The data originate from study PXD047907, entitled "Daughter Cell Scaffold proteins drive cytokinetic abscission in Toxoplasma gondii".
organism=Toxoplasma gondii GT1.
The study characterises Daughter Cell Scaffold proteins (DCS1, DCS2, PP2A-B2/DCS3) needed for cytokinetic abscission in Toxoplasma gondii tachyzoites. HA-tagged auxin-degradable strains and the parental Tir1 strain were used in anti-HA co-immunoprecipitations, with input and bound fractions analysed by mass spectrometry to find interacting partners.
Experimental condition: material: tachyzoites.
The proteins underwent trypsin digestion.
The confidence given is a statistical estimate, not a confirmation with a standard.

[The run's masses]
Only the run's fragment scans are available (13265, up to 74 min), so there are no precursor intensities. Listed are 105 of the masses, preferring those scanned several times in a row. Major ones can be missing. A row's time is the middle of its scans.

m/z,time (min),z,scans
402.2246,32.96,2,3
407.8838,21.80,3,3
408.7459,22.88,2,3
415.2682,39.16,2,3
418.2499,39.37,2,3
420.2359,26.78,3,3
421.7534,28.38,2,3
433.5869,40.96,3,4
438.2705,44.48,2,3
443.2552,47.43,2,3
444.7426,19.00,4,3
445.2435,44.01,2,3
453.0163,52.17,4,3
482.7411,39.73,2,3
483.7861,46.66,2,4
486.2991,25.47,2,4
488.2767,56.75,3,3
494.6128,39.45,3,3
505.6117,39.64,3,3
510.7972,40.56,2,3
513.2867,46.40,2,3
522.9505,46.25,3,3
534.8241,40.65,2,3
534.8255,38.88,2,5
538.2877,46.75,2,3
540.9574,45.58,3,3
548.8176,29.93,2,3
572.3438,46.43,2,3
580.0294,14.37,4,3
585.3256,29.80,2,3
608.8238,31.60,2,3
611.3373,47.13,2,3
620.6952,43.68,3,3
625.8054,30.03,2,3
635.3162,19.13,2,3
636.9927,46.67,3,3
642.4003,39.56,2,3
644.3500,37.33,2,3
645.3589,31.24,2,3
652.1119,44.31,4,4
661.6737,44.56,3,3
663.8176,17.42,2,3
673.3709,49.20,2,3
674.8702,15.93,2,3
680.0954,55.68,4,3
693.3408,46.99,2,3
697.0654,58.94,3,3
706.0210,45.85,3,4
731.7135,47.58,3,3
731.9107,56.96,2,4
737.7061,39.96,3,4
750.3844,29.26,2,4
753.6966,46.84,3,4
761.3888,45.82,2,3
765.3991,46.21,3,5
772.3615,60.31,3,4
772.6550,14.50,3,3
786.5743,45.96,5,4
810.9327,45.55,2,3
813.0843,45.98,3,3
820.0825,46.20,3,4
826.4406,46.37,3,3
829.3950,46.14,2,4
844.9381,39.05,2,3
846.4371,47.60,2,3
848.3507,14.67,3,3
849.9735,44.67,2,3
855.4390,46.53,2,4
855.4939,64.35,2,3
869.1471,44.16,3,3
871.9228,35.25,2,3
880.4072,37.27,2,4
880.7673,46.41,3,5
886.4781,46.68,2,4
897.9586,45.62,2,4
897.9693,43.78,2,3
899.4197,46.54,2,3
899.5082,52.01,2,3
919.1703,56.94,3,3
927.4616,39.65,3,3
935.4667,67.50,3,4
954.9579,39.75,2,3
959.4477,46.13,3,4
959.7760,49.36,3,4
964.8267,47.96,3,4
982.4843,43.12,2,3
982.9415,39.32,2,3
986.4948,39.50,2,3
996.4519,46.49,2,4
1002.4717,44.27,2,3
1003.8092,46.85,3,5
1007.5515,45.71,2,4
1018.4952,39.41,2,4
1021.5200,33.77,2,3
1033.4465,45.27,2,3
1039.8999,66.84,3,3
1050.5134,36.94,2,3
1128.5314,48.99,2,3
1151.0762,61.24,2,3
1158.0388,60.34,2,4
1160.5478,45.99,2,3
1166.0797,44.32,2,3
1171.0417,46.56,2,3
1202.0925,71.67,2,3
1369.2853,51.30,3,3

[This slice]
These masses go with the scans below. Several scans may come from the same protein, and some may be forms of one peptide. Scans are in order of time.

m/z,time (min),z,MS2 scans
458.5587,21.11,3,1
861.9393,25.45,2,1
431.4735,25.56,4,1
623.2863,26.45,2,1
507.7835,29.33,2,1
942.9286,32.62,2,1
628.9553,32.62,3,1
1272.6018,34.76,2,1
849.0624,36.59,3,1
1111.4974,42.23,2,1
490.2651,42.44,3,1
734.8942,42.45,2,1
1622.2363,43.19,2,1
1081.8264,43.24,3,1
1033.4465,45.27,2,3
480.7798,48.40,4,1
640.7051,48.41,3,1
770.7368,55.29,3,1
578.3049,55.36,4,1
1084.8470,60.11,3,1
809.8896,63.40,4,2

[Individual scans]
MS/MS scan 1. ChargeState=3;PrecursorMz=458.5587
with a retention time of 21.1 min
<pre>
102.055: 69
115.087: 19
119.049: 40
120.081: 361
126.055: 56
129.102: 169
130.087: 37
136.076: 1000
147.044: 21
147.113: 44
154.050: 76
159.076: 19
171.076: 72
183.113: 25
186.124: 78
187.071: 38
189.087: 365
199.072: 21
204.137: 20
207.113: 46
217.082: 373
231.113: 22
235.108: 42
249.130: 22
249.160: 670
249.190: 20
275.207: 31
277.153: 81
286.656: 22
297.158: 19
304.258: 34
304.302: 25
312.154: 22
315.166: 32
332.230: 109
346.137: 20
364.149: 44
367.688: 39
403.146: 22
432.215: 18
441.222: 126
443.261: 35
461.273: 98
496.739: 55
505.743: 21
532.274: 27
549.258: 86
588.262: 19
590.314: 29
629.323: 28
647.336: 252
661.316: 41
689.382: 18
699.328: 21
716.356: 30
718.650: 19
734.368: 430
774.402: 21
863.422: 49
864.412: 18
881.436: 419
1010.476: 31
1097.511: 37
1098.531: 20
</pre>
Assigned peaks: 147.113 y1 +K | 275.207 y2 +K | 332.230 y3 +G | 461.273 y4 +E | 590.314 y5 +E | 647.336 y6 +G | 734.368 y7 +S | 367.688 y7^2 | 881.436 y8 +F | 441.222 y8^2 | 1010.476 y9 +E | 505.743 y9^2 | 1097.511 y10 +S | 549.258 y10^2 | 277.153 b2 +YI | 129.102 y1-H2O | 130.087 y1-NH3 | 443.261 y4-H2O | 286.656 y5-H2O^2 | 629.323 y6-H2O | 315.166 y6-H2O^2 | 716.356 y7-H2O | 863.422 y8-H2O | 864.412 y8-NH3 | 432.215 y8-H2O^2 | 496.739 y9-H2O^2 | 249.160 a2 | 159.076 GE-CO internal | 186.124 GK internal | 187.071 GE internal | 189.087 SE-CO internal | 199.072 SE-H2O internal | 207.113 FS-CO internal | 217.082 SE internal | 235.108 FS internal | 346.137 SEF-H2O internal | 364.149 SEF internal | 403.146 SGEE internal | 102.055 E immonium | 120.081 F immonium | 136.076 Y immonium
Interpretation: YISEFSGEEGKK
Confidence: high, 99%

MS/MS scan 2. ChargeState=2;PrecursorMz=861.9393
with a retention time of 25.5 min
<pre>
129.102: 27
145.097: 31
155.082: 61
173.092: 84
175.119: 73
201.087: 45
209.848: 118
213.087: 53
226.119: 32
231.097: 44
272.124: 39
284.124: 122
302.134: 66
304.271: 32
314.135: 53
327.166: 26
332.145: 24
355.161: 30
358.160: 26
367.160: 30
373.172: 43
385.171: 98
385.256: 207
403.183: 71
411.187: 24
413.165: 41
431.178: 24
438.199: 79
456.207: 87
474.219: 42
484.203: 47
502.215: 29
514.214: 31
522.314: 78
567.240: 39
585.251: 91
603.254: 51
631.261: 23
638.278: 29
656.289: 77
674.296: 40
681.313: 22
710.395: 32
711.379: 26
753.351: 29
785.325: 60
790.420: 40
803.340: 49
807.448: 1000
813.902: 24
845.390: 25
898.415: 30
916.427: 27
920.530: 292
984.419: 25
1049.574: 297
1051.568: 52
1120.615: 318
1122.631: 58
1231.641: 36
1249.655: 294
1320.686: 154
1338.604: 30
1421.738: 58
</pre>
Assigned peaks: 175.119 y1 +R | 385.256 y3 +PI | 522.314 y4 +H | 710.395 y6 +ST | 807.448 y7 +P | 920.530 y8 +L | 1049.574 y9 +E | 1120.615 y10 +A | 1249.655 y11 +E | 1320.686 y12 +A | 1421.738 y13 +T | 711.379 y13^2 | 173.092 b2 +AT | 302.134 b3 +E | 403.183 b4 +T | 474.219 b5 +A | 674.296 b7 +EA | 803.340 b8 +E | 916.427 b9 +L | 1338.604 b13 | 790.420 y7-NH3 | 1231.641 y11-H2O | 155.082 b2-H2O | 284.124 b3-H2O | 385.171 b4-H2O | 456.207 b5-H2O | 585.251 b6-H2O | 656.289 b7-H2O | 785.325 b8-H2O | 898.415 b9-H2O | 145.097 a2 | 201.087 AE internal | 213.087 TE-H2O internal | 231.097 TE internal | 272.124 AEA internal | 314.135 TET-H2O internal | 332.145 TET internal | 373.172 TAEA internal | 431.178 ETAE internal
Interpretation: ATETAEAELPSTHPIR
Confidence: high, 99%

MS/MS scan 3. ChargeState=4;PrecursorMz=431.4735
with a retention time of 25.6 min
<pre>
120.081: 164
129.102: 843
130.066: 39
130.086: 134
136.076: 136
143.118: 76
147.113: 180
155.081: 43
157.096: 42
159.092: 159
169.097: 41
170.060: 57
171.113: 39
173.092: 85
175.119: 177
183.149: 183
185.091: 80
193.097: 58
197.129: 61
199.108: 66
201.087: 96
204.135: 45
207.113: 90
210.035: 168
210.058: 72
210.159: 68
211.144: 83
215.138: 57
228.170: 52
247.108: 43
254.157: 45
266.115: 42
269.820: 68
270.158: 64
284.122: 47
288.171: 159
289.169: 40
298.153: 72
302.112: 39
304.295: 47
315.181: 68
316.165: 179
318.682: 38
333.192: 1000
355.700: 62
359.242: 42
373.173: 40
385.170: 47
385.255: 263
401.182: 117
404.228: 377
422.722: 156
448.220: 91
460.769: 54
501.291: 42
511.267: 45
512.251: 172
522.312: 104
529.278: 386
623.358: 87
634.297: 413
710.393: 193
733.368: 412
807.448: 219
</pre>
The same neutral mass as scan 2, at another charge and at about the same time. Shared peaks include that scan's b2, y1, y3, y4, y6 and y7.
Assigned peaks: 175.119 y1 +R | 385.255 y3 +PI | 522.312 y4 +H | 623.358 y5 +T | 710.393 y6 +S | 355.700 y6^2 | 807.448 y7 +P | 404.228 y7^2 | 269.820 y7^3 | 460.769 y8^2 +L | 173.092 b2 +AT | 155.081 b2-H2O | 284.122 b3-H2O | 385.170 b4-H2O | 373.173 TAEA internal
Interpretation: ATETAEAELPSTHPIR
Confidence: high, 99%

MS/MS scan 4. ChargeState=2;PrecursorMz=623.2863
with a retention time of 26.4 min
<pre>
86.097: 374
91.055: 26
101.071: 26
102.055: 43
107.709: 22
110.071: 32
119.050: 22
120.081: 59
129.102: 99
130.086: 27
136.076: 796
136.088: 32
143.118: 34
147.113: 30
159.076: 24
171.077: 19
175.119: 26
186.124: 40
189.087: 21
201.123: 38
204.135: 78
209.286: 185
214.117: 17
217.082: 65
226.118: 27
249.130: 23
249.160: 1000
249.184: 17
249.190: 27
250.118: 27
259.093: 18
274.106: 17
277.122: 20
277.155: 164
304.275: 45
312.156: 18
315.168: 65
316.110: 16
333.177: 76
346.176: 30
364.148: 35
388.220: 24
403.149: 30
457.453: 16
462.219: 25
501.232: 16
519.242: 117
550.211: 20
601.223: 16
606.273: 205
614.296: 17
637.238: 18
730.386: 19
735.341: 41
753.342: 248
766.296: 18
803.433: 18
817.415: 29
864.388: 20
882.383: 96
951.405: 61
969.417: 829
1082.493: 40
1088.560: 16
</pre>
Relative to scan 1, the neutral mass is about 128.10 Da lighter. The peaks in common include scan 1's b2 and y1. Moved by the same mass: scan 1's y3 to 204.135 (y2 here), y4 to 333.177 (y3 here), y5 to 462.219 (y4 here), y6 to 519.242 (y5 here), y7 to 606.273 (y6 here).
Assigned peaks: 147.113 y1 +K | 204.135 y2 +G | 333.177 y3 +E | 462.219 y4 +E | 519.242 y5 +G | 606.273 y6 +S | 753.342 y7 +F | 882.383 y8 +E | 969.417 y9 +S | 1082.493 y10 +I | 277.155 b2 +YI | 129.102 y1-H2O | 130.086 y1-NH3 | 186.124 y2-H2O | 315.168 y3-H2O | 501.232 y5-H2O | 951.405 y9-H2O | 346.176 b3-H2O | 249.160 a2 | 189.087 SE-CO internal | 201.123 IS internal | 217.082 SE internal | 259.093 EE internal | 274.106 SGE internal | 364.148 SEF internal | 403.149 SGEE internal | 86.097 L/I immonium | 102.055 E immonium | 120.081 F immonium | 136.076 Y immonium
Interpretation: YISEFSGEEGK
Confidence: high, 99%

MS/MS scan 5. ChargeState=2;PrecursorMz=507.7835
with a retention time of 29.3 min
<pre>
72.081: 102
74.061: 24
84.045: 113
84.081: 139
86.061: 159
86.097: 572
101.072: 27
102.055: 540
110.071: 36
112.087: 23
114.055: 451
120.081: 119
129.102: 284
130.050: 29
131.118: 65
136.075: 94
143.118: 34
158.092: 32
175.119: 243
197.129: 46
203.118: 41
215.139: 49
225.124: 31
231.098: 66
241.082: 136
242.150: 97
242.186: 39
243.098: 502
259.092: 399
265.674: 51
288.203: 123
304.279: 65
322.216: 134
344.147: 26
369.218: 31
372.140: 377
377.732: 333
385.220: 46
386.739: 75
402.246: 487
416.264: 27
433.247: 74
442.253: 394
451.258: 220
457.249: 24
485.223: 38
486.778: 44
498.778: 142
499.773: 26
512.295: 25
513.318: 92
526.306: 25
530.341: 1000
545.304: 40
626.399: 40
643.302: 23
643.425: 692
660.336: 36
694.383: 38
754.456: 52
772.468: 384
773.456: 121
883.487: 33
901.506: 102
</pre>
Assigned peaks: 175.119 y1 +R | 288.203 y2 +L | 402.246 y3 +N | 530.341 y4 +K | 265.674 y4^2 | 643.425 y5 +I | 322.216 y5^2 | 772.468 y6 +E | 386.739 y6^2 | 901.506 y7 +E | 451.258 y7^2 | 114.055 b1 +(ac)-A | 243.098 b2 +E | 372.140 b3 +E | 485.223 b4 +I | 158.092 y1-NH3 | 385.220 y3-NH3 | 513.318 y4-NH3 | 626.399 y5-NH3 | 754.456 y6-H2O | 377.732 y6-H2O^2 | 442.253 y7-H2O^2 | 86.061 a1 | 344.147 a3 | 498.778 p-H2O^2 | 231.098 EE-CO internal | 241.082 EE-H2O internal | 242.186 IK internal | 259.092 EE internal | 84.045 E-H2O immonium | 84.081 K-NH3 immonium | 86.097 L/I immonium | 102.055 E immonium | 112.087 R-NH3 immonium
Interpretation: (ac)-AEEIKNLR
Confidence: high, 99%

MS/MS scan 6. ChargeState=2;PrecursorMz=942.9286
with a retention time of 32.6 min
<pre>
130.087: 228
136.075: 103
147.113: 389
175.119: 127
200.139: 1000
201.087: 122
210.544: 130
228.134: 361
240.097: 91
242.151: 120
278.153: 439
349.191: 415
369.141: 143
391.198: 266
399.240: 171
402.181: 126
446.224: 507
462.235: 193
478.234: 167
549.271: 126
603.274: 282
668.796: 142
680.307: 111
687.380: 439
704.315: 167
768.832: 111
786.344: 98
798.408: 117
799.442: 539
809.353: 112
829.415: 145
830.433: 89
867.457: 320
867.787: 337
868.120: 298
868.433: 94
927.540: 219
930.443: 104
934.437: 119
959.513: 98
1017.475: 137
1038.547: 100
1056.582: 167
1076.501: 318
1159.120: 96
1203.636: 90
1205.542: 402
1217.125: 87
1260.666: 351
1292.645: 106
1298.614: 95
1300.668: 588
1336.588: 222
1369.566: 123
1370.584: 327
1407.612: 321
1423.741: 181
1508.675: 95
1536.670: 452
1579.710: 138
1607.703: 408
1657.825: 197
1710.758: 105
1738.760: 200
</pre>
Assigned peaks: 147.113 y1 +K | 278.153 y2 +M | 349.191 y3 +A | 478.234 y4 +E | 549.271 y5 +A | 680.307 y6 +M | 809.353 y7 +E | 786.344 y13^2 | 798.408 b7 | 1076.501 b9 +YD | 1205.542 b10 +E | 603.274 b10^2 | 1336.588 b11 +M | 668.796 b11^2 | 1407.612 b12 +A | 704.315 b12^2 | 1536.670 b13 +E | 768.832 b13^2 | 1607.703 b14 +A | 130.087 y1-NH3 | 1508.675 a13 | 1579.710 a14 | 136.075 Y immonium
Interpretation: LAEQAERYDEMAEAMK
Confidence: high, 99%

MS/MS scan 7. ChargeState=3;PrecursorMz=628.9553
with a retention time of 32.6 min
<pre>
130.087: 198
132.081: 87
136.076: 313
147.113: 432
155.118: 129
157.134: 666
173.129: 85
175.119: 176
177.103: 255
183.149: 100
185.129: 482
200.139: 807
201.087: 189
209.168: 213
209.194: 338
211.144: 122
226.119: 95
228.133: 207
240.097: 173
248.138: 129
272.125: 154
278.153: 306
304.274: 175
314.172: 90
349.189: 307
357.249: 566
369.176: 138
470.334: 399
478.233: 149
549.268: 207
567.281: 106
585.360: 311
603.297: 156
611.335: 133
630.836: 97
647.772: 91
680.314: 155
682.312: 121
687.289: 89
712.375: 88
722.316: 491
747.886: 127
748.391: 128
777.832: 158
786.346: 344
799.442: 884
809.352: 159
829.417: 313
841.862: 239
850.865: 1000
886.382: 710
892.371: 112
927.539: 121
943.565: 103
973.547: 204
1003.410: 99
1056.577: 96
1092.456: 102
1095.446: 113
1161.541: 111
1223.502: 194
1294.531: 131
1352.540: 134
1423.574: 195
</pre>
The same neutral mass as scan 6, at another charge and at about the same time. The peaks in common include scan 6's y1, y2, y3, y4, y5, y6, y7 and y13^2.
Assigned peaks: 147.113 y1 +K | 278.153 y2 +M | 349.189 y3 +A | 478.233 y4 +E | 549.268 y5 +A | 680.314 y6 +M | 809.352 y7 +E | 722.316 y12^2 | 786.346 y13^2 +Q | 850.865 y14^2 +E | 886.382 y15^2 +A | 185.129 b2 +LA | 314.172 b3 +E | 130.087 y1-NH3 | 777.832 y13-NH3^2 | 841.862 y14-H2O^2 | 157.134 a2 | 201.087 AE internal | 272.125 AEA internal | 136.076 Y immonium
Interpretation: LAEQAERYDEMAEAMK
Confidence: high, 99%

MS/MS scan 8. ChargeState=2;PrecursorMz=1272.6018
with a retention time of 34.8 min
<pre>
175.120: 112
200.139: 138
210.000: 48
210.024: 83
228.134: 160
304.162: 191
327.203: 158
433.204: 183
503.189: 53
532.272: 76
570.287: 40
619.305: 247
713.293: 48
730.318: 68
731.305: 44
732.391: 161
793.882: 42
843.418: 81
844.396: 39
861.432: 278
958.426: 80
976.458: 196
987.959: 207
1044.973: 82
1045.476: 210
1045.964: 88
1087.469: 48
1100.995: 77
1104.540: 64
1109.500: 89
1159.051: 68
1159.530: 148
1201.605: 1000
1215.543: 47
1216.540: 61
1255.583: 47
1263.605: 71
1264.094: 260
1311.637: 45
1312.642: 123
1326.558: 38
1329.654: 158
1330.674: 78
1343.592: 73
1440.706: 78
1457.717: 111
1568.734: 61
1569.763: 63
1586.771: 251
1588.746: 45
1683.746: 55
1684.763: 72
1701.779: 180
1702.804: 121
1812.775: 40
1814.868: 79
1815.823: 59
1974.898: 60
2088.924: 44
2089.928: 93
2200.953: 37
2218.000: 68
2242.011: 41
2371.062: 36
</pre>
Assigned peaks: 175.120 y1 +R | 304.162 y2 +E | 433.204 y3 +E | 532.272 y4 +V | 619.305 y5 +S | 732.391 y6 +L | 861.432 y7 +E | 976.458 y8 +D | 1104.540 y9 +K | 1201.605 y10 +P | 1329.654 y11 +Q | 1457.717 y12 +Q | 1586.771 y13 +E | 793.882 y13^2 | 1701.779 y14 +D | 1814.868 y15 +L | 1974.898 y16 +C(cam) | 987.959 y16^2 | 2088.924 y17 +N | 1044.973 y17^2 | 2218.000 y18 +E | 1109.500 y18^2 | 1159.051 y19^2 +V | 228.134 b2 +NL | 327.203 b3 +V | 570.287 b5 +EN | 730.318 b6 +C(cam) | 843.418 b7 +L | 958.426 b8 +D | 1087.469 b9 +E | 1215.543 b10 +Q | 1343.592 b11 +Q | 1568.734 b13 +PK | 1683.746 b14 +D | 1812.775 b15 +E | 844.396 y7-NH3 | 1311.637 y11-H2O | 1312.642 y11-NH3 | 1440.706 y12-NH3 | 1569.763 y13-NH3 | 1684.763 y14-NH3 | 2200.953 y18-NH3 | 1100.995 y18-NH3^2 | 713.293 b6-NH3 | 1326.558 b11-NH3 | 200.139 a2 | 1263.605 p-H2O^2 | 1264.094 p-NH3^2 | 503.189 VENC(cam) internal | 1216.540 b10 13C | 2089.928 y17 13C
Interpretation: NLVENC(cam)LDEQQPKDELSVEER
Confidence: high, 99%

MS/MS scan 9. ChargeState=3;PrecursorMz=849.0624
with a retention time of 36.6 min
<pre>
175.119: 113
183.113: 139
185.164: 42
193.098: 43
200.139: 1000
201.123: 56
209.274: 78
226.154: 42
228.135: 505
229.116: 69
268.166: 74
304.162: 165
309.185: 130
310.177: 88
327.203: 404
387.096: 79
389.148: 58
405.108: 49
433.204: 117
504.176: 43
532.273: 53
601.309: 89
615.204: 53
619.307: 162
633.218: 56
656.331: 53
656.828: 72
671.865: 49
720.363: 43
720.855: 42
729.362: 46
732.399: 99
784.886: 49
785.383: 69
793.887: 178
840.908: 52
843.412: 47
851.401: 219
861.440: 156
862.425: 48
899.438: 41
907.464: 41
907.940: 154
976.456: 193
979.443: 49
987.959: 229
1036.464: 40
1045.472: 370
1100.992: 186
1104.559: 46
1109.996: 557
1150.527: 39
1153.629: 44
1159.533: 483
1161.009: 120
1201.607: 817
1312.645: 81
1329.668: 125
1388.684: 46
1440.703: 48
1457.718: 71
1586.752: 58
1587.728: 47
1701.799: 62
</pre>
Compared with scan 8, this peptide measures about 0.98 Da heavier. The peaks in common include that scan's y9, y10, y11, y12, y13, y13^2, y14 and y16^2. Moved by the same mass, divided by the ion's charge: scan 8's y17^2 to 1045.472, y18^2 to 1109.996, y19^2 to 1159.533.
Assigned peaks: 175.119 y1 +R | 304.162 y2 +E | 433.204 y3 +E | 532.273 y4 +V | 619.307 y5 +S | 732.399 y6 +L | 861.440 y7 +E | 976.456 y8 +D | 1104.559 y9 +K | 1201.607 y10 +P | 601.309 y10^2 | 1329.668 y11 +Q | 1457.718 y12 +Q | 729.362 y12^2 | 1586.752 y13 +E | 793.887 y13^2 | 1701.799 y14 +D | 851.401 y14^2 | 907.940 y15^2 +L | 987.959 y16^2 +C(cam) | 1045.472 y17^2 +N(deam) | 1109.996 y18^2 +E | 1159.533 y19^2 +V | 228.135 b2 +NL | 327.203 b3 +V | 843.412 y7-H2O | 1312.645 y11-NH3 | 656.331 y11-H2O^2 | 656.828 y11-NH3^2 | 1440.703 y12-NH3 | 720.363 y12-H2O^2 | 720.855 y12-NH3^2 | 784.886 y13-H2O^2 | 785.383 y13-NH3^2 | 899.438 y15-NH3^2 | 979.443 y16-NH3^2 | 1036.464 y17-H2O^2 | 1100.992 y18-H2O^2 | 1150.527 y19-H2O^2 | 310.177 b3-NH3 | 200.139 a2 | 183.113 LS-H2O internal | 201.123 LS internal | 226.154 PK internal | 387.096 EN(deam)C(cam)-H2O internal | 389.148 N(deam)C(cam)L internal | 405.108 EN(deam)C(cam) internal | 504.176 VEN(deam)C(cam) internal
Interpretation: NLVEN(deam)C(cam)LDEQQPKDELSVEER
Confidence: high, 99%

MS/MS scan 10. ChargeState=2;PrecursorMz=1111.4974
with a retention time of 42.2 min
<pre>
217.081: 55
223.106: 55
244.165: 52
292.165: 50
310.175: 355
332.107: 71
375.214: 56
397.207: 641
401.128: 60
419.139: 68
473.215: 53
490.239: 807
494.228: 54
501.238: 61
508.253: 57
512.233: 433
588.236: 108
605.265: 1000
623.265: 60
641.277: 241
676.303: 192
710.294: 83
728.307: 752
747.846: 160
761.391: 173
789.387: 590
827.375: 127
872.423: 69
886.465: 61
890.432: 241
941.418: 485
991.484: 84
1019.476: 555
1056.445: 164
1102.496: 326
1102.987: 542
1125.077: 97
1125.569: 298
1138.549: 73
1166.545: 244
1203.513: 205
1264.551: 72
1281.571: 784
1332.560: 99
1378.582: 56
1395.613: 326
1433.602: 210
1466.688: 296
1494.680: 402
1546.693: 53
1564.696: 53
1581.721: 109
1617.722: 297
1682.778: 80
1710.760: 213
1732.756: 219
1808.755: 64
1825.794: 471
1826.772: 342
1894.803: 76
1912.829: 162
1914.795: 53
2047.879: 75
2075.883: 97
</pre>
Assigned peaks: 310.175 y2 +YK | 397.207 y3 +S | 512.233 y4 +D | 641.277 y5 +E | 728.307 y6 +S | 827.375 y7 +V | 941.418 y8 +N | 1056.445 y9 +D | 1203.513 y10 +F | 1332.560 y11 +E | 1433.602 y12 +T | 1546.693 y13 +I | 1617.722 y14 +A | 1732.756 y15 +D | 375.214 b3 +RAF | 490.239 b4 +D | 605.265 b5 +D | 676.303 b6 +A | 789.387 b7 +I | 890.432 b8 +T | 1019.476 b9 +E | 1166.545 b10 +F | 1281.571 b11 +D | 1395.613 b12 +N | 1494.680 b13 +V | 747.846 b13^2 | 1581.721 b14 +S | 1710.760 b15 +E | 1825.794 b16 +D | 1912.829 b17 +S | 2075.883 b18 +Y | 292.165 y2-H2O | 494.228 y4-H2O | 623.265 y5-H2O | 710.294 y6-H2O | 2047.879 y18-H2O | 473.215 b4-NH3 | 588.236 b5-NH3 | 872.423 b8-H2O | 501.238 b9-H2O^2 | 1264.551 b11-NH3 | 1378.582 b12-NH3 | 1564.696 b14-NH3 | 1808.755 b16-NH3 | 1894.803 b17-H2O | 761.391 a7 | 991.484 a9 | 1138.549 a10 | 1466.688 a13 | 1102.496 p-H2O^2 | 1102.987 p-NH3^2 | 217.081 SE internal | 332.107 SED internal | 419.139 SEDS internal
Interpretation: RAFDDAITEFDNVSEDSYK
Confidence: high, 99%

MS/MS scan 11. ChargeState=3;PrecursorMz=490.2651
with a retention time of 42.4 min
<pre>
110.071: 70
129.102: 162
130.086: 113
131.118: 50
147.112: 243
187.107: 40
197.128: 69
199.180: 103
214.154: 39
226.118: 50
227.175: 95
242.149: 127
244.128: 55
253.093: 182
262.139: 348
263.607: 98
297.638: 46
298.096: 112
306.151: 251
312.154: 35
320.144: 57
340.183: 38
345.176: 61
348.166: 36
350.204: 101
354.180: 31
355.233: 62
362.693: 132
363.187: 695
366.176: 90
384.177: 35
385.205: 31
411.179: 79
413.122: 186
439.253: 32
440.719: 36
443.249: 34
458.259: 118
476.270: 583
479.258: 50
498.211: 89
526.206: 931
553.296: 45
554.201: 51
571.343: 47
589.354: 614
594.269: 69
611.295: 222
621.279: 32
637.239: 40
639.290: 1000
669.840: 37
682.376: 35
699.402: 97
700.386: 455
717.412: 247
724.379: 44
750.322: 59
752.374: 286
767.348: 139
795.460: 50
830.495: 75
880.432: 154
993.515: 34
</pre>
Assigned peaks: 147.112 y1 +K | 262.139 y2 +D | 363.187 y3 +T | 476.270 y4 +L | 589.354 y5 +L | 717.412 y6 +Q | 830.495 y7 +L | 411.179 b3 +IC(cam)H | 526.206 b4 +D | 263.607 b4^2 | 639.290 b5 +I | 752.374 b6 +L | 880.432 b7 +Q | 440.719 b7^2 | 993.515 b8 +L | 129.102 y1-H2O | 130.086 y1-NH3 | 244.128 y2-H2O | 345.176 y3-H2O | 458.259 y4-H2O | 571.343 y5-H2O | 699.402 y6-H2O | 700.386 y6-NH3 | 350.204 y6-H2O^2 | 669.840 y11-NH3^2 | 621.279 b5-H2O | 498.211 a4 | 611.295 a5 | 724.379 a6 | 199.180 IL-CO internal | 214.154 LQ-CO internal | 227.175 IL internal | 242.149 LQ internal | 253.093 HD internal | 298.096 C(cam)H internal | 355.233 ILQ internal | 366.176 HDI internal | 413.122 C(cam)HD internal | 443.249 LLTD internal | 479.258 HDIL internal | 110.071 H immonium
Interpretation: IC(cam)HDILQLLTDK
Confidence: high, 99%

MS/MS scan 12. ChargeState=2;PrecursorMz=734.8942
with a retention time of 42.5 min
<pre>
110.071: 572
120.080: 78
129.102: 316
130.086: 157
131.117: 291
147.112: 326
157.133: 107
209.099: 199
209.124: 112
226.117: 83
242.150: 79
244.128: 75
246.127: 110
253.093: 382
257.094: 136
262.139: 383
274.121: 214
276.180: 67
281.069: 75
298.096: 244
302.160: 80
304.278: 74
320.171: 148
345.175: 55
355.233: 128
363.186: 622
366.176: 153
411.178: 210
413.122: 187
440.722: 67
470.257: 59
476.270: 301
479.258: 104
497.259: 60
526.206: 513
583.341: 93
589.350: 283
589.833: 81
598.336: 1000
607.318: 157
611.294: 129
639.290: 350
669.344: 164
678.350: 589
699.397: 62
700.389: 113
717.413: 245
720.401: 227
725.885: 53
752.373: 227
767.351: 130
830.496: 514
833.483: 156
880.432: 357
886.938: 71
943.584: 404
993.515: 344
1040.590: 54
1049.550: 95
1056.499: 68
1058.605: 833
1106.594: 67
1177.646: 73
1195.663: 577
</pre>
Same neutral mass as scan 11, at another charge and at about the same time. Recurring here: scan 11's b8, y1, y2, y3, y4, y5, y6 and y7.
Assigned peaks: 147.112 y1 +K | 262.139 y2 +D | 363.186 y3 +T | 476.270 y4 +L | 589.350 y5 +L | 717.413 y6 +Q | 830.496 y7 +L | 943.584 y8 +I | 1058.605 y9 +D | 1195.663 y10 +H | 598.336 y10^2 | 678.350 y11^2 +C(cam) | 274.121 b2 +IC(cam) | 411.178 b3 +H | 526.206 b4 +D | 639.290 b5 +I | 752.373 b6 +L | 880.432 b7 +Q | 440.722 b7^2 | 993.515 b8 +L | 497.259 b8^2 | 1106.594 b9 +L | 129.102 y1-H2O | 130.086 y1-NH3 | 244.128 y2-H2O | 345.175 y3-H2O | 699.397 y6-H2O | 700.389 y6-NH3 | 1040.590 y9-H2O | 1177.646 y10-H2O | 669.344 y11-H2O^2 | 246.127 a2 | 611.294 a5 | 725.885 p-H2O^2 | 242.150 LQ internal | 253.093 HD internal | 298.096 C(cam)H internal | 355.233 ILQ internal | 366.176 HDI internal | 413.122 C(cam)HD internal | 470.257 DILQ internal | 479.258 HDIL internal | 110.071 H immonium
Interpretation: IC(cam)HDILQLLTDK
Confidence: high, 99%

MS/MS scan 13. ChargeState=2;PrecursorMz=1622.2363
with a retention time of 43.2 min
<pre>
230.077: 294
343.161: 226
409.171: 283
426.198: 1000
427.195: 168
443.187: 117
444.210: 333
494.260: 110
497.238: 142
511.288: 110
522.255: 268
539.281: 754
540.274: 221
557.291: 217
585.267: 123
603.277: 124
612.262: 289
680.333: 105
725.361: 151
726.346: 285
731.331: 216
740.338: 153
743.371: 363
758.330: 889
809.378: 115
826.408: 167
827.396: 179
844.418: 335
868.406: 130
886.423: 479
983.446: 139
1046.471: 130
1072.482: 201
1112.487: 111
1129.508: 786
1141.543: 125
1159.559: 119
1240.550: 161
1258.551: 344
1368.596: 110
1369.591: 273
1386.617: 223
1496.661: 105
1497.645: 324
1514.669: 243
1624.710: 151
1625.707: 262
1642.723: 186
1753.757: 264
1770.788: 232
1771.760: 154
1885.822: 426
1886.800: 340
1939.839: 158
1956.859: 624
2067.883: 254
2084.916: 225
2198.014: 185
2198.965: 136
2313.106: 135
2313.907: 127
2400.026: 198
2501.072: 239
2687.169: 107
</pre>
Assigned peaks: 758.330 y7 | 886.423 y8 +K | 1072.482 y10 +GE | 1129.508 y11 +G | 1258.551 y12 +E | 1386.617 y13 +Q | 1514.669 y14 +Q | 1642.723 y15 +Q | 1770.788 y16 +Q | 1885.822 y17 +D | 1956.859 y18 +A | 2084.916 y19 +Q | 2198.014 y20 +L | 2400.026 y22 +SD | 2501.072 y23 +T | 2687.169 y24 +W | 230.077 b2 +DN | 343.161 b3 +L | 444.210 b4 +T | 557.291 b5 +L | 743.371 b6 +W | 844.418 b7 +T | 1046.471 b9 +SD | 1159.559 b10 +L | 443.187 y4-H2O | 868.406 y8-H2O | 1112.487 y11-NH3 | 1240.550 y12-H2O | 1368.596 y13-H2O | 1369.591 y13-NH3 | 1496.661 y14-H2O | 1497.645 y14-NH3 | 1624.710 y15-H2O | 1625.707 y15-NH3 | 1753.757 y16-NH3 | 1939.839 y18-NH3 | 2067.883 y19-NH3 | 426.198 b4-H2O | 539.281 b5-H2O | 725.361 b6-H2O | 726.346 b6-NH3 | 826.408 b7-H2O | 827.396 b7-NH3 | 1141.543 b10-H2O | 497.238 PAEQA internal | 612.262 PAEQAD internal
Interpretation: DNLTLWTSDLQADQQQQEGGEKPAEQADQ
Confidence: high, 99%

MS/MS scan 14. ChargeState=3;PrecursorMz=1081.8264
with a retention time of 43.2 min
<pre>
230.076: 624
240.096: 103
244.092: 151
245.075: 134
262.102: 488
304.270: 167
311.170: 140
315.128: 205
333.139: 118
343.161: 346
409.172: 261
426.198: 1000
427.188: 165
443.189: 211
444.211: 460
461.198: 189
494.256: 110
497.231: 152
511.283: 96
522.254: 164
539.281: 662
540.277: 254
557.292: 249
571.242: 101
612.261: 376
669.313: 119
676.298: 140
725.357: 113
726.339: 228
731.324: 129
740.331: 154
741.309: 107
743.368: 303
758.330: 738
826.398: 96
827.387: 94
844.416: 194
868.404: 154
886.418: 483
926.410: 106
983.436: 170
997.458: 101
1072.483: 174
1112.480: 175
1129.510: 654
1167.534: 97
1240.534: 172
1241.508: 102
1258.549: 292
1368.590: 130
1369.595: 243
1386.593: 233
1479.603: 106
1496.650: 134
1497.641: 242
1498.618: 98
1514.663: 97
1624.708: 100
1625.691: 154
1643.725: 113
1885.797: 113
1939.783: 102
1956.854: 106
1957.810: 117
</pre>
The same neutral mass as scan 13, at another charge and at about the same time. The peaks in common include that scan's y8, y10, y11, y12, y13, y14, y17 and y18.
Assigned peaks: 262.102 y2 +DQ | 333.139 y3 +A | 461.198 y4 +Q | 758.330 y7 +PAE | 886.418 y8 +K | 1072.483 y10 +GE | 1129.510 y11 +G | 1258.549 y12 +E | 1386.593 y13 +Q | 1514.663 y14 +Q | 1885.797 y17 +DQQ | 1956.854 y18 +A | 230.076 b2 +DN | 343.161 b3 +L | 444.211 b4 +T | 557.292 b5 +L | 743.368 b6 +W | 844.416 b7 +T | 244.092 y2-H2O | 245.075 y2-NH3 | 315.128 y3-H2O | 443.189 y4-H2O | 741.309 y7-NH3 | 868.404 y8-H2O | 997.458 y9-H2O | 1112.480 y11-NH3 | 1240.534 y12-H2O | 1241.508 y12-NH3 | 1368.590 y13-H2O | 1369.595 y13-NH3 | 1496.650 y14-H2O | 1497.641 y14-NH3 | 1624.708 y15-H2O | 1625.691 y15-NH3 | 426.198 b4-H2O | 539.281 b5-H2O | 725.357 b6-H2O | 726.339 b6-NH3 | 826.398 b7-H2O | 827.387 b7-NH3 | 497.231 PAEQA internal | 612.261 PAEQAD internal
Interpretation: DNLTLWTSDLQADQQQQEGGEKPAEQADQ
Confidence: high, 99%

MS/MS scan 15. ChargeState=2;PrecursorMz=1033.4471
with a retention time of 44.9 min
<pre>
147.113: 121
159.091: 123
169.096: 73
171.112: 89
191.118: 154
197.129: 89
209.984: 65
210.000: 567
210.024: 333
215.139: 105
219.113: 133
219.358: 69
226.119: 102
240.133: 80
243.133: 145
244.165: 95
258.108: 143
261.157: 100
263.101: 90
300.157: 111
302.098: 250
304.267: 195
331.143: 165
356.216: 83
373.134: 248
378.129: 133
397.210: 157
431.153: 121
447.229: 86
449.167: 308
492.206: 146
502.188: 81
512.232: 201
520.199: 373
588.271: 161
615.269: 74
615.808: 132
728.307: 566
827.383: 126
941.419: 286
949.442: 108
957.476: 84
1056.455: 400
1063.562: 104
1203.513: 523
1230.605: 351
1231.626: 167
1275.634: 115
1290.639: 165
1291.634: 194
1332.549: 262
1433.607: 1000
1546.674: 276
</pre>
Relative to scan 10, this peptide measures about 156.10 Da lighter. Shared peaks include that scan's y6, y7, y8, y9, y10, y11, y12 and y13. Shifted by that mass: that scan's b3 to 219.113 (b2 here), b5 to 449.167 (b4 here), b6 to 520.199 (b5 here).
Assigned peaks: 147.113 y1 +K | 397.210 y3 +SY | 512.232 y4 +D | 728.307 y6 +SE | 827.383 y7 +V | 941.419 y8 +N | 1056.455 y9 +D | 1203.513 y10 +F | 1332.549 y11 +E | 1433.607 y12 +T | 1546.674 y13 +I | 219.113 b2 +AF | 449.167 b4 +DD | 520.199 b5 +A | 431.153 b4-H2O | 502.188 b5-H2O | 615.269 b6-H2O | 191.118 a2 | 492.206 a5 | 197.129 IT-H2O internal | 215.139 IT internal | 263.101 FD internal | 300.157 DAI internal | 302.098 DDA internal | 378.129 FDD internal
Interpretation: AFDDAITEFDNVSEDSYK
Confidence: high, 99%

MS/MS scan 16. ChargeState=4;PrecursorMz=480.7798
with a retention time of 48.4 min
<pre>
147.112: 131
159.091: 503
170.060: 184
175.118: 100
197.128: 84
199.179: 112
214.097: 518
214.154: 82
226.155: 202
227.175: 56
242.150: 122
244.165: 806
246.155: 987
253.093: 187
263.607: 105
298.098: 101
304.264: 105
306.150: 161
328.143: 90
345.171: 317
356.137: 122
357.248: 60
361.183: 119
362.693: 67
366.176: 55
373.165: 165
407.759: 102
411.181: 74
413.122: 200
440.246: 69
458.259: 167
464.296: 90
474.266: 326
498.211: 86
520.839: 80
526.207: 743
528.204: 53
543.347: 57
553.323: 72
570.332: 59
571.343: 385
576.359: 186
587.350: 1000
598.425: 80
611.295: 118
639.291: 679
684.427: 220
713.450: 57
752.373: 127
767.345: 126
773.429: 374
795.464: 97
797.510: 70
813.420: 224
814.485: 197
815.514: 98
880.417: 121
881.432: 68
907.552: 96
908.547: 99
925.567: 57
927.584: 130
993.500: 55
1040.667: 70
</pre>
Relative to scan 12, this peptide measures about 451.32 Da heavier. The peaks in common include that scan's b3, b4, b5, b6 and y1. Moved by the same mass: that scan's y2 to 713.450 (y6 here), y4 to 927.584 (y8 here), y5 to 1040.667 (y9 here).
Assigned peaks: 147.112 y1 +K | 244.165 y2 +P | 357.248 y3 +I | 598.425 y5 +KL | 713.450 y6 +D | 407.759 y7^2 +T | 927.584 y8 +L | 464.296 y8^2 | 1040.667 y9 +L | 520.839 y9^2 | 411.181 b3 +IC(cam)H | 526.207 b4 +D | 263.607 b4^2 | 639.291 b5 +I | 752.373 b6 +L | 226.155 y2-H2O | 576.359 y10-NH3^2 | 773.429 b13-H2O^2 | 498.211 a4 | 611.295 a5 | 366.176 HDI internal | 413.122 C(cam)HD internal | 458.259 LTDK internal
Interpretation: IC(cam)HDILQLLTDKLIPK
Confidence: high, 99%

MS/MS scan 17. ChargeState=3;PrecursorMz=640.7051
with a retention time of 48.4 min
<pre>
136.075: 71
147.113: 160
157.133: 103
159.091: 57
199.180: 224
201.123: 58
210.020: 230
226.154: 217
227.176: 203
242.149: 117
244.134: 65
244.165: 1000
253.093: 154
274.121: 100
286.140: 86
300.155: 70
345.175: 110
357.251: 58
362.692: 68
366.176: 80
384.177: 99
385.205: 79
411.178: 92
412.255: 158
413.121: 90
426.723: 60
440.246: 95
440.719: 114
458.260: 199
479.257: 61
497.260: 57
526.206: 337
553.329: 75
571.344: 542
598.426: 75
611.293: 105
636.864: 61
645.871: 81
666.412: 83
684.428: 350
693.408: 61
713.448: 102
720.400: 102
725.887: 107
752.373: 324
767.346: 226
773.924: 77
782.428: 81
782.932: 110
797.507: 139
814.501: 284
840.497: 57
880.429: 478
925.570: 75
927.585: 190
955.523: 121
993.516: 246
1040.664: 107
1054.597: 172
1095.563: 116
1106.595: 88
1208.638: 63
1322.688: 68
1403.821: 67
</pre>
Same neutral mass as scan 16, at another charge and at about the same time. The peaks in common include scan 16's b6, y1, y2, y3, y5, y6, y8 and y9.
Assigned peaks: 147.113 y1 +K | 244.165 y2 +P | 357.251 y3 +I | 598.426 y5 +KL | 713.448 y6 +D | 814.501 y7 +T | 927.585 y8 +L | 1040.664 y9 +L | 274.121 b2 +IC(cam) | 411.178 b3 +H | 526.206 b4 +D | 752.373 b6 +IL | 880.429 b7 +Q | 440.719 b7^2 | 993.516 b8 +L | 497.260 b8^2 | 1106.595 b9 +L | 725.887 b12^2 +TDK | 782.428 b13^2 +L | 226.154 y2-H2O | 773.924 b13-NH3^2 | 199.180 IL-CO internal | 227.176 IL internal | 242.149 LQ internal | 253.093 HD internal | 345.175 TDK internal | 366.176 HDI internal | 413.121 C(cam)HD internal | 458.260 LTDK internal | 479.257 HDIL internal | 782.932 b13^2 13C
Interpretation: IC(cam)HDILQLLTDKLIPK
Confidence: high, 99%

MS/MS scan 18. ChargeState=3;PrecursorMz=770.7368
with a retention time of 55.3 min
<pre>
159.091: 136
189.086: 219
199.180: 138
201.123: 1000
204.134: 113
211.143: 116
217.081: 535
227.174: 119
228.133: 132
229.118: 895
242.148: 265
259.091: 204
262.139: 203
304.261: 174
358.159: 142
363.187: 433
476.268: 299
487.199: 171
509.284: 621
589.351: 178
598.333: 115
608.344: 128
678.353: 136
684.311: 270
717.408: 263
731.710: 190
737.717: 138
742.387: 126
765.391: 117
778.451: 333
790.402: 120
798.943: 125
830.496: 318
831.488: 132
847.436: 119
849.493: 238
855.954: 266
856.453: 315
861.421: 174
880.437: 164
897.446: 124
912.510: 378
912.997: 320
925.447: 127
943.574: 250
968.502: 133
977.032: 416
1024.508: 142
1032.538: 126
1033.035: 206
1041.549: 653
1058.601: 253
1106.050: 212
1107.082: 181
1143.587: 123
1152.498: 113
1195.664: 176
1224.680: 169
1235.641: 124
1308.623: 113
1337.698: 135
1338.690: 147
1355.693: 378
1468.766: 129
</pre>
Against scan 12, this peptide measures about 841.41 Da heavier. Shared peaks include that scan's y5, y6, y7, y8, y9, y10, y10^2 and y11^2. Moved by the same mass, divided by the ion's charge: scan 12's b7^2 to 861.421 (b14^2 here).
Assigned peaks: 262.139 y2 +DK | 363.187 y3 +T | 476.268 y4 +L | 589.351 y5 +L | 717.408 y6 +Q | 830.496 y7 +L | 943.574 y8 +I | 1058.601 y9 +D | 1195.664 y10 +H | 598.333 y10^2 | 1355.693 y11 +C(cam) | 678.353 y11^2 | 1468.766 y12 +I | 798.943 y13^2 +K | 855.954 y14^2 +N | 912.510 y15^2 +L | 977.032 y16^2 +E | 1041.549 y17^2 +E | 1106.050 y18^2 +E | 229.118 b2 +VE | 358.159 b3 +E | 487.199 b4 +E | 684.311 b11^2 | 861.421 b14^2 +ILQ | 1337.698 y11-H2O | 1338.690 y11-NH3 | 847.436 y14-NH3^2 | 968.502 y16-NH3^2 | 1032.538 y17-H2O^2 | 1033.035 y17-NH3^2 | 201.123 a2 | 189.086 TD-CO internal | 199.180 IL-CO internal | 217.081 TD internal | 227.174 IL internal | 228.133 LN internal | 242.148 LQ internal | 259.091 EE internal | 856.453 y14^2 13C
Interpretation: VEEELNKIC(cam)HDILQLLTDK
Confidence: high, 99%

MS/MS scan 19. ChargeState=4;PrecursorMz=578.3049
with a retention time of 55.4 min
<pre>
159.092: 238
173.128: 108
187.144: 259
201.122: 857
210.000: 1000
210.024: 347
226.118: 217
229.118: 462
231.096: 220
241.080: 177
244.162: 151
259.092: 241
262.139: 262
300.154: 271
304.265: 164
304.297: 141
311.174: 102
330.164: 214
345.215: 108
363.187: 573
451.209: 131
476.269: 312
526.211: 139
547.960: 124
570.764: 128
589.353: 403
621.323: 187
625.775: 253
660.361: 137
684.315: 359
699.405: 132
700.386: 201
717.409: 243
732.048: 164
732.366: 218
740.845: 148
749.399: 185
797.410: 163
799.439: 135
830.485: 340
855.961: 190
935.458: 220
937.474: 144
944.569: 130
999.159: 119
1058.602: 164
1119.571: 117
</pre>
The same neutral mass as scan 18, in a different charge state and at about the same time. The peaks in common include that scan's y2, y3, y4, y5, y6, y7, y9 and y14^2.
Assigned peaks: 262.139 y2 +DK | 363.187 y3 +T | 476.269 y4 +L | 589.353 y5 +L | 717.409 y6 +Q | 830.485 y7 +L | 1058.602 y9 +DI | 855.961 y14^2 | 229.118 b2 +VE | 684.315 b11^2 | 740.845 b12^2 +I | 699.405 y6-H2O | 700.386 y6-NH3 | 201.122 a2 | 330.164 a3 | 231.096 EE-CO internal | 241.080 EE-H2O internal | 259.092 EE internal
Interpretation: VEEELNKIC(cam)HDILQLLTDK
Confidence: high, 99%
Likely also present: GITIDIALWQFETPK [z=3] - 244.162 y2 | 345.215 y3 | 621.323 y5 | 935.458 y7 | 1119.571 y9

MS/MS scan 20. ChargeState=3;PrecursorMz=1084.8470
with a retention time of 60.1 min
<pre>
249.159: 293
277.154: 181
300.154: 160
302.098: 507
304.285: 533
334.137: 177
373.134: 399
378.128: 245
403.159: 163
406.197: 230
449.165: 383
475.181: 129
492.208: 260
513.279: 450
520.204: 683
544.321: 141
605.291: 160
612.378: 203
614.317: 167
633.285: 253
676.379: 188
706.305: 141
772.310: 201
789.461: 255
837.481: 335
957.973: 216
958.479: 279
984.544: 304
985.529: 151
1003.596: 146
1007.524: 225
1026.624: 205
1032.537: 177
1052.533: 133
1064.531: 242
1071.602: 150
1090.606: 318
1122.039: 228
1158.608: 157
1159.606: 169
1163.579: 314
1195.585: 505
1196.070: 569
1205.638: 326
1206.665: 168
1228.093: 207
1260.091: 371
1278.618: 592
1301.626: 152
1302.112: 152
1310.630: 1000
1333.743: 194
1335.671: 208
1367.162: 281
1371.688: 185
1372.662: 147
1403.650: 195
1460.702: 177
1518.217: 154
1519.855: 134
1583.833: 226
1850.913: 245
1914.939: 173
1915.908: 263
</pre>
Relative to scan 15, the neutral mass is about 1186.64 Da heavier. The peaks in common include that scan's b4 and b5. Moved by the same mass: scan 15's y1 to 1333.743 (y11 here), y3 to 1583.833 (y13 here), y6 to 1914.939 (y16 here).
Assigned peaks: 676.379 y5 | 789.461 y6 +I | 1003.596 y8 +TL | 1205.638 y10 +DS | 1333.743 y11 +K | 1583.833 y13 +SY | 1914.939 y16 +SED | 957.973 y16^2 | 1007.524 y17^2 +V | 1064.531 y18^2 +N | 1122.039 y19^2 +D | 1195.585 y20^2 +F | 1260.091 y21^2 +E | 1310.630 y22^2 +T | 1367.162 y23^2 +I | 334.137 b3 +AFD | 449.165 b4 +D | 520.204 b5 +A | 633.285 b6 +I | 612.378 y5-CH4SO | 1026.624 y9-CH4SO | 1163.579 y20-CH4SO^2 | 1228.093 y21-CH4SO^2 | 1278.618 y22-CH4SO^2 | 1301.626 y22-H2O^2 | 1302.112 y22-NH3^2 | 492.208 a5 | 605.291 a6 | 300.154 DAI internal | 302.098 DDA internal | 378.128 FDD internal | 958.479 y16^2 13C
Interpretation: AFDDAITEFDNVSEDSYKDSTLIM(ox)QLLR
Confidence: high, 99%

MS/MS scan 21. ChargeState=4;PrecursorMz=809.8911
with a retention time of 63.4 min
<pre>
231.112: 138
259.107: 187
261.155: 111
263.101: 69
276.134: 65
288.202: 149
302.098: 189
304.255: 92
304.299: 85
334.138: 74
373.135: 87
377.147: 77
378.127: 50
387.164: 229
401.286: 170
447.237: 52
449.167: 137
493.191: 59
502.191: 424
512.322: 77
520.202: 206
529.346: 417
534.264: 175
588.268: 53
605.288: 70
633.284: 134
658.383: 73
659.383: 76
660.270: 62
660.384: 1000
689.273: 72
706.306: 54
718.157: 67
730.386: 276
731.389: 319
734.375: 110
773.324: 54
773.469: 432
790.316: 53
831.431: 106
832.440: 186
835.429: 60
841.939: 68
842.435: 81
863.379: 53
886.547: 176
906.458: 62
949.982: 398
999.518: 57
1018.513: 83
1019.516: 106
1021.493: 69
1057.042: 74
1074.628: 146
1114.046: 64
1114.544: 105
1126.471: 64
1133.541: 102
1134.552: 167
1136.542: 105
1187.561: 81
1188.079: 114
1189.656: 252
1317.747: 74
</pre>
Compared with scan 20, this peptide measures about 15.98 Da lighter. Recurring here: scan 20's b3, b4, b5 and b6. Shifted by that mass, divided by the ion's charge: scan 20's y5 to 660.384, y6 to 773.469, y10 to 1189.656, y11 to 1317.747, y16^2 to 949.982.
Assigned peaks: 288.202 y2 +LR | 401.286 y3 +L | 529.346 y4 +Q | 660.384 y5 +M | 773.469 y6 +I | 886.547 y7 +L | 1074.628 y9 +ST | 1189.656 y10 +D | 1317.747 y11 +K | 659.383 y11^2 | 841.939 y14^2 +DSY | 906.458 y15^2 +E | 949.982 y16^2 +S | 999.518 y17^2 +V | 1114.046 y19^2 +DN | 334.138 b3 +AFD | 449.167 b4 +D | 520.202 b5 +A | 633.284 b6 +I | 863.379 b8 +TE | 512.322 y4-NH3 | 502.191 b5-H2O | 605.288 a6 | 263.101 FD internal | 302.098 DDA internal | 377.147 FDN internal | 378.127 FDD internal | 493.191 TEFD internal | 842.435 y14^2 13C | 1114.544 y19^2 13C
Interpretation: AFDDAITEFDNVSEDSYKDSTLIMQLLR
Confidence: high, 99%

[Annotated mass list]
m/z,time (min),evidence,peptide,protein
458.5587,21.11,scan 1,YISEFSGEEGKK,14-3-3 protein (A0A125YLJ3)
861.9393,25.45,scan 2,ATETAEAELPSTHPIR,14-3-3 protein (A0A125YLJ3)
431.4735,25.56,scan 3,ATETAEAELPSTHPIR,14-3-3 protein (A0A125YLJ3)
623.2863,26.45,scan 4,YISEFSGEEGK,14-3-3 protein (A0A125YLJ3)
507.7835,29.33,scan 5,(ac)-AEEIKNLR,14-3-3 protein (A0A125YLJ3)
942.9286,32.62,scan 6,LAEQAERYDEMAEAMK,14-3-3 protein (A0A125YLJ3)
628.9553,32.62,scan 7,LAEQAERYDEMAEAMK,14-3-3 protein (A0A125YLJ3)
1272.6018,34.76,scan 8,NLVENC(cam)LDEQQPKDELSVEER,14-3-3 protein (A0A125YLJ3)
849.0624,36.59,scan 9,NLVEN(deam)C(cam)LDEQQPKDELSVEER,14-3-3 protein (A0A125YLJ3)
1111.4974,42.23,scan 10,RAFDDAITEFDNVSEDSYK,14-3-3 protein (A0A125YLJ3)
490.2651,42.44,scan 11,IC(cam)HDILQLLTDK,14-3-3 protein (A0A125YLJ3)
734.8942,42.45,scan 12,IC(cam)HDILQLLTDK,14-3-3 protein (A0A125YLJ3)
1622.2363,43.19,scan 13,DNLTLWTSDLQADQQQQEGGEKPAEQADQ,14-3-3 protein (A0A125YLJ3)
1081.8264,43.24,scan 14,DNLTLWTSDLQADQQQQEGGEKPAEQADQ,14-3-3 protein (A0A125YLJ3)
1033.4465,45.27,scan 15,AFDDAITEFDNVSEDSYK,14-3-3 protein (A0A125YLJ3)
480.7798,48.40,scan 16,IC(cam)HDILQLLTDKLIPK,14-3-3 protein (A0A125YLJ3)
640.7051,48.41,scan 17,IC(cam)HDILQLLTDKLIPK,14-3-3 protein (A0A125YLJ3)
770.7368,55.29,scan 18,VEEELNKIC(cam)HDILQLLTDK,14-3-3 protein (A0A125YLJ3)
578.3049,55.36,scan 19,VEEELNKIC(cam)HDILQLLTDK,14-3-3 protein (A0A125YLJ3)
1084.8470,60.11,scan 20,AFDDAITEFDNVSEDSYKDSTLIM(ox)QLLR,14-3-3 protein (A0A125YLJ3)
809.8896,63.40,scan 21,AFDDAITEFDNVSEDSYKDSTLIMQLLR,14-3-3 protein (A0A125YLJ3)

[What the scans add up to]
- Scans 1, 2, 3, 4, 5, 6, 7, 8, 9, 10, 11, 12, 13, 14, 15, 16, 17, 18, 19, 20 and 21: 13 peptides of 14-3-3 protein (TGGT1_263090, A0A125YLJ3). These scans cover residues 59-66, 75-111, 158-180, 200-211, 224-239 and 266-323 of its 323 residues.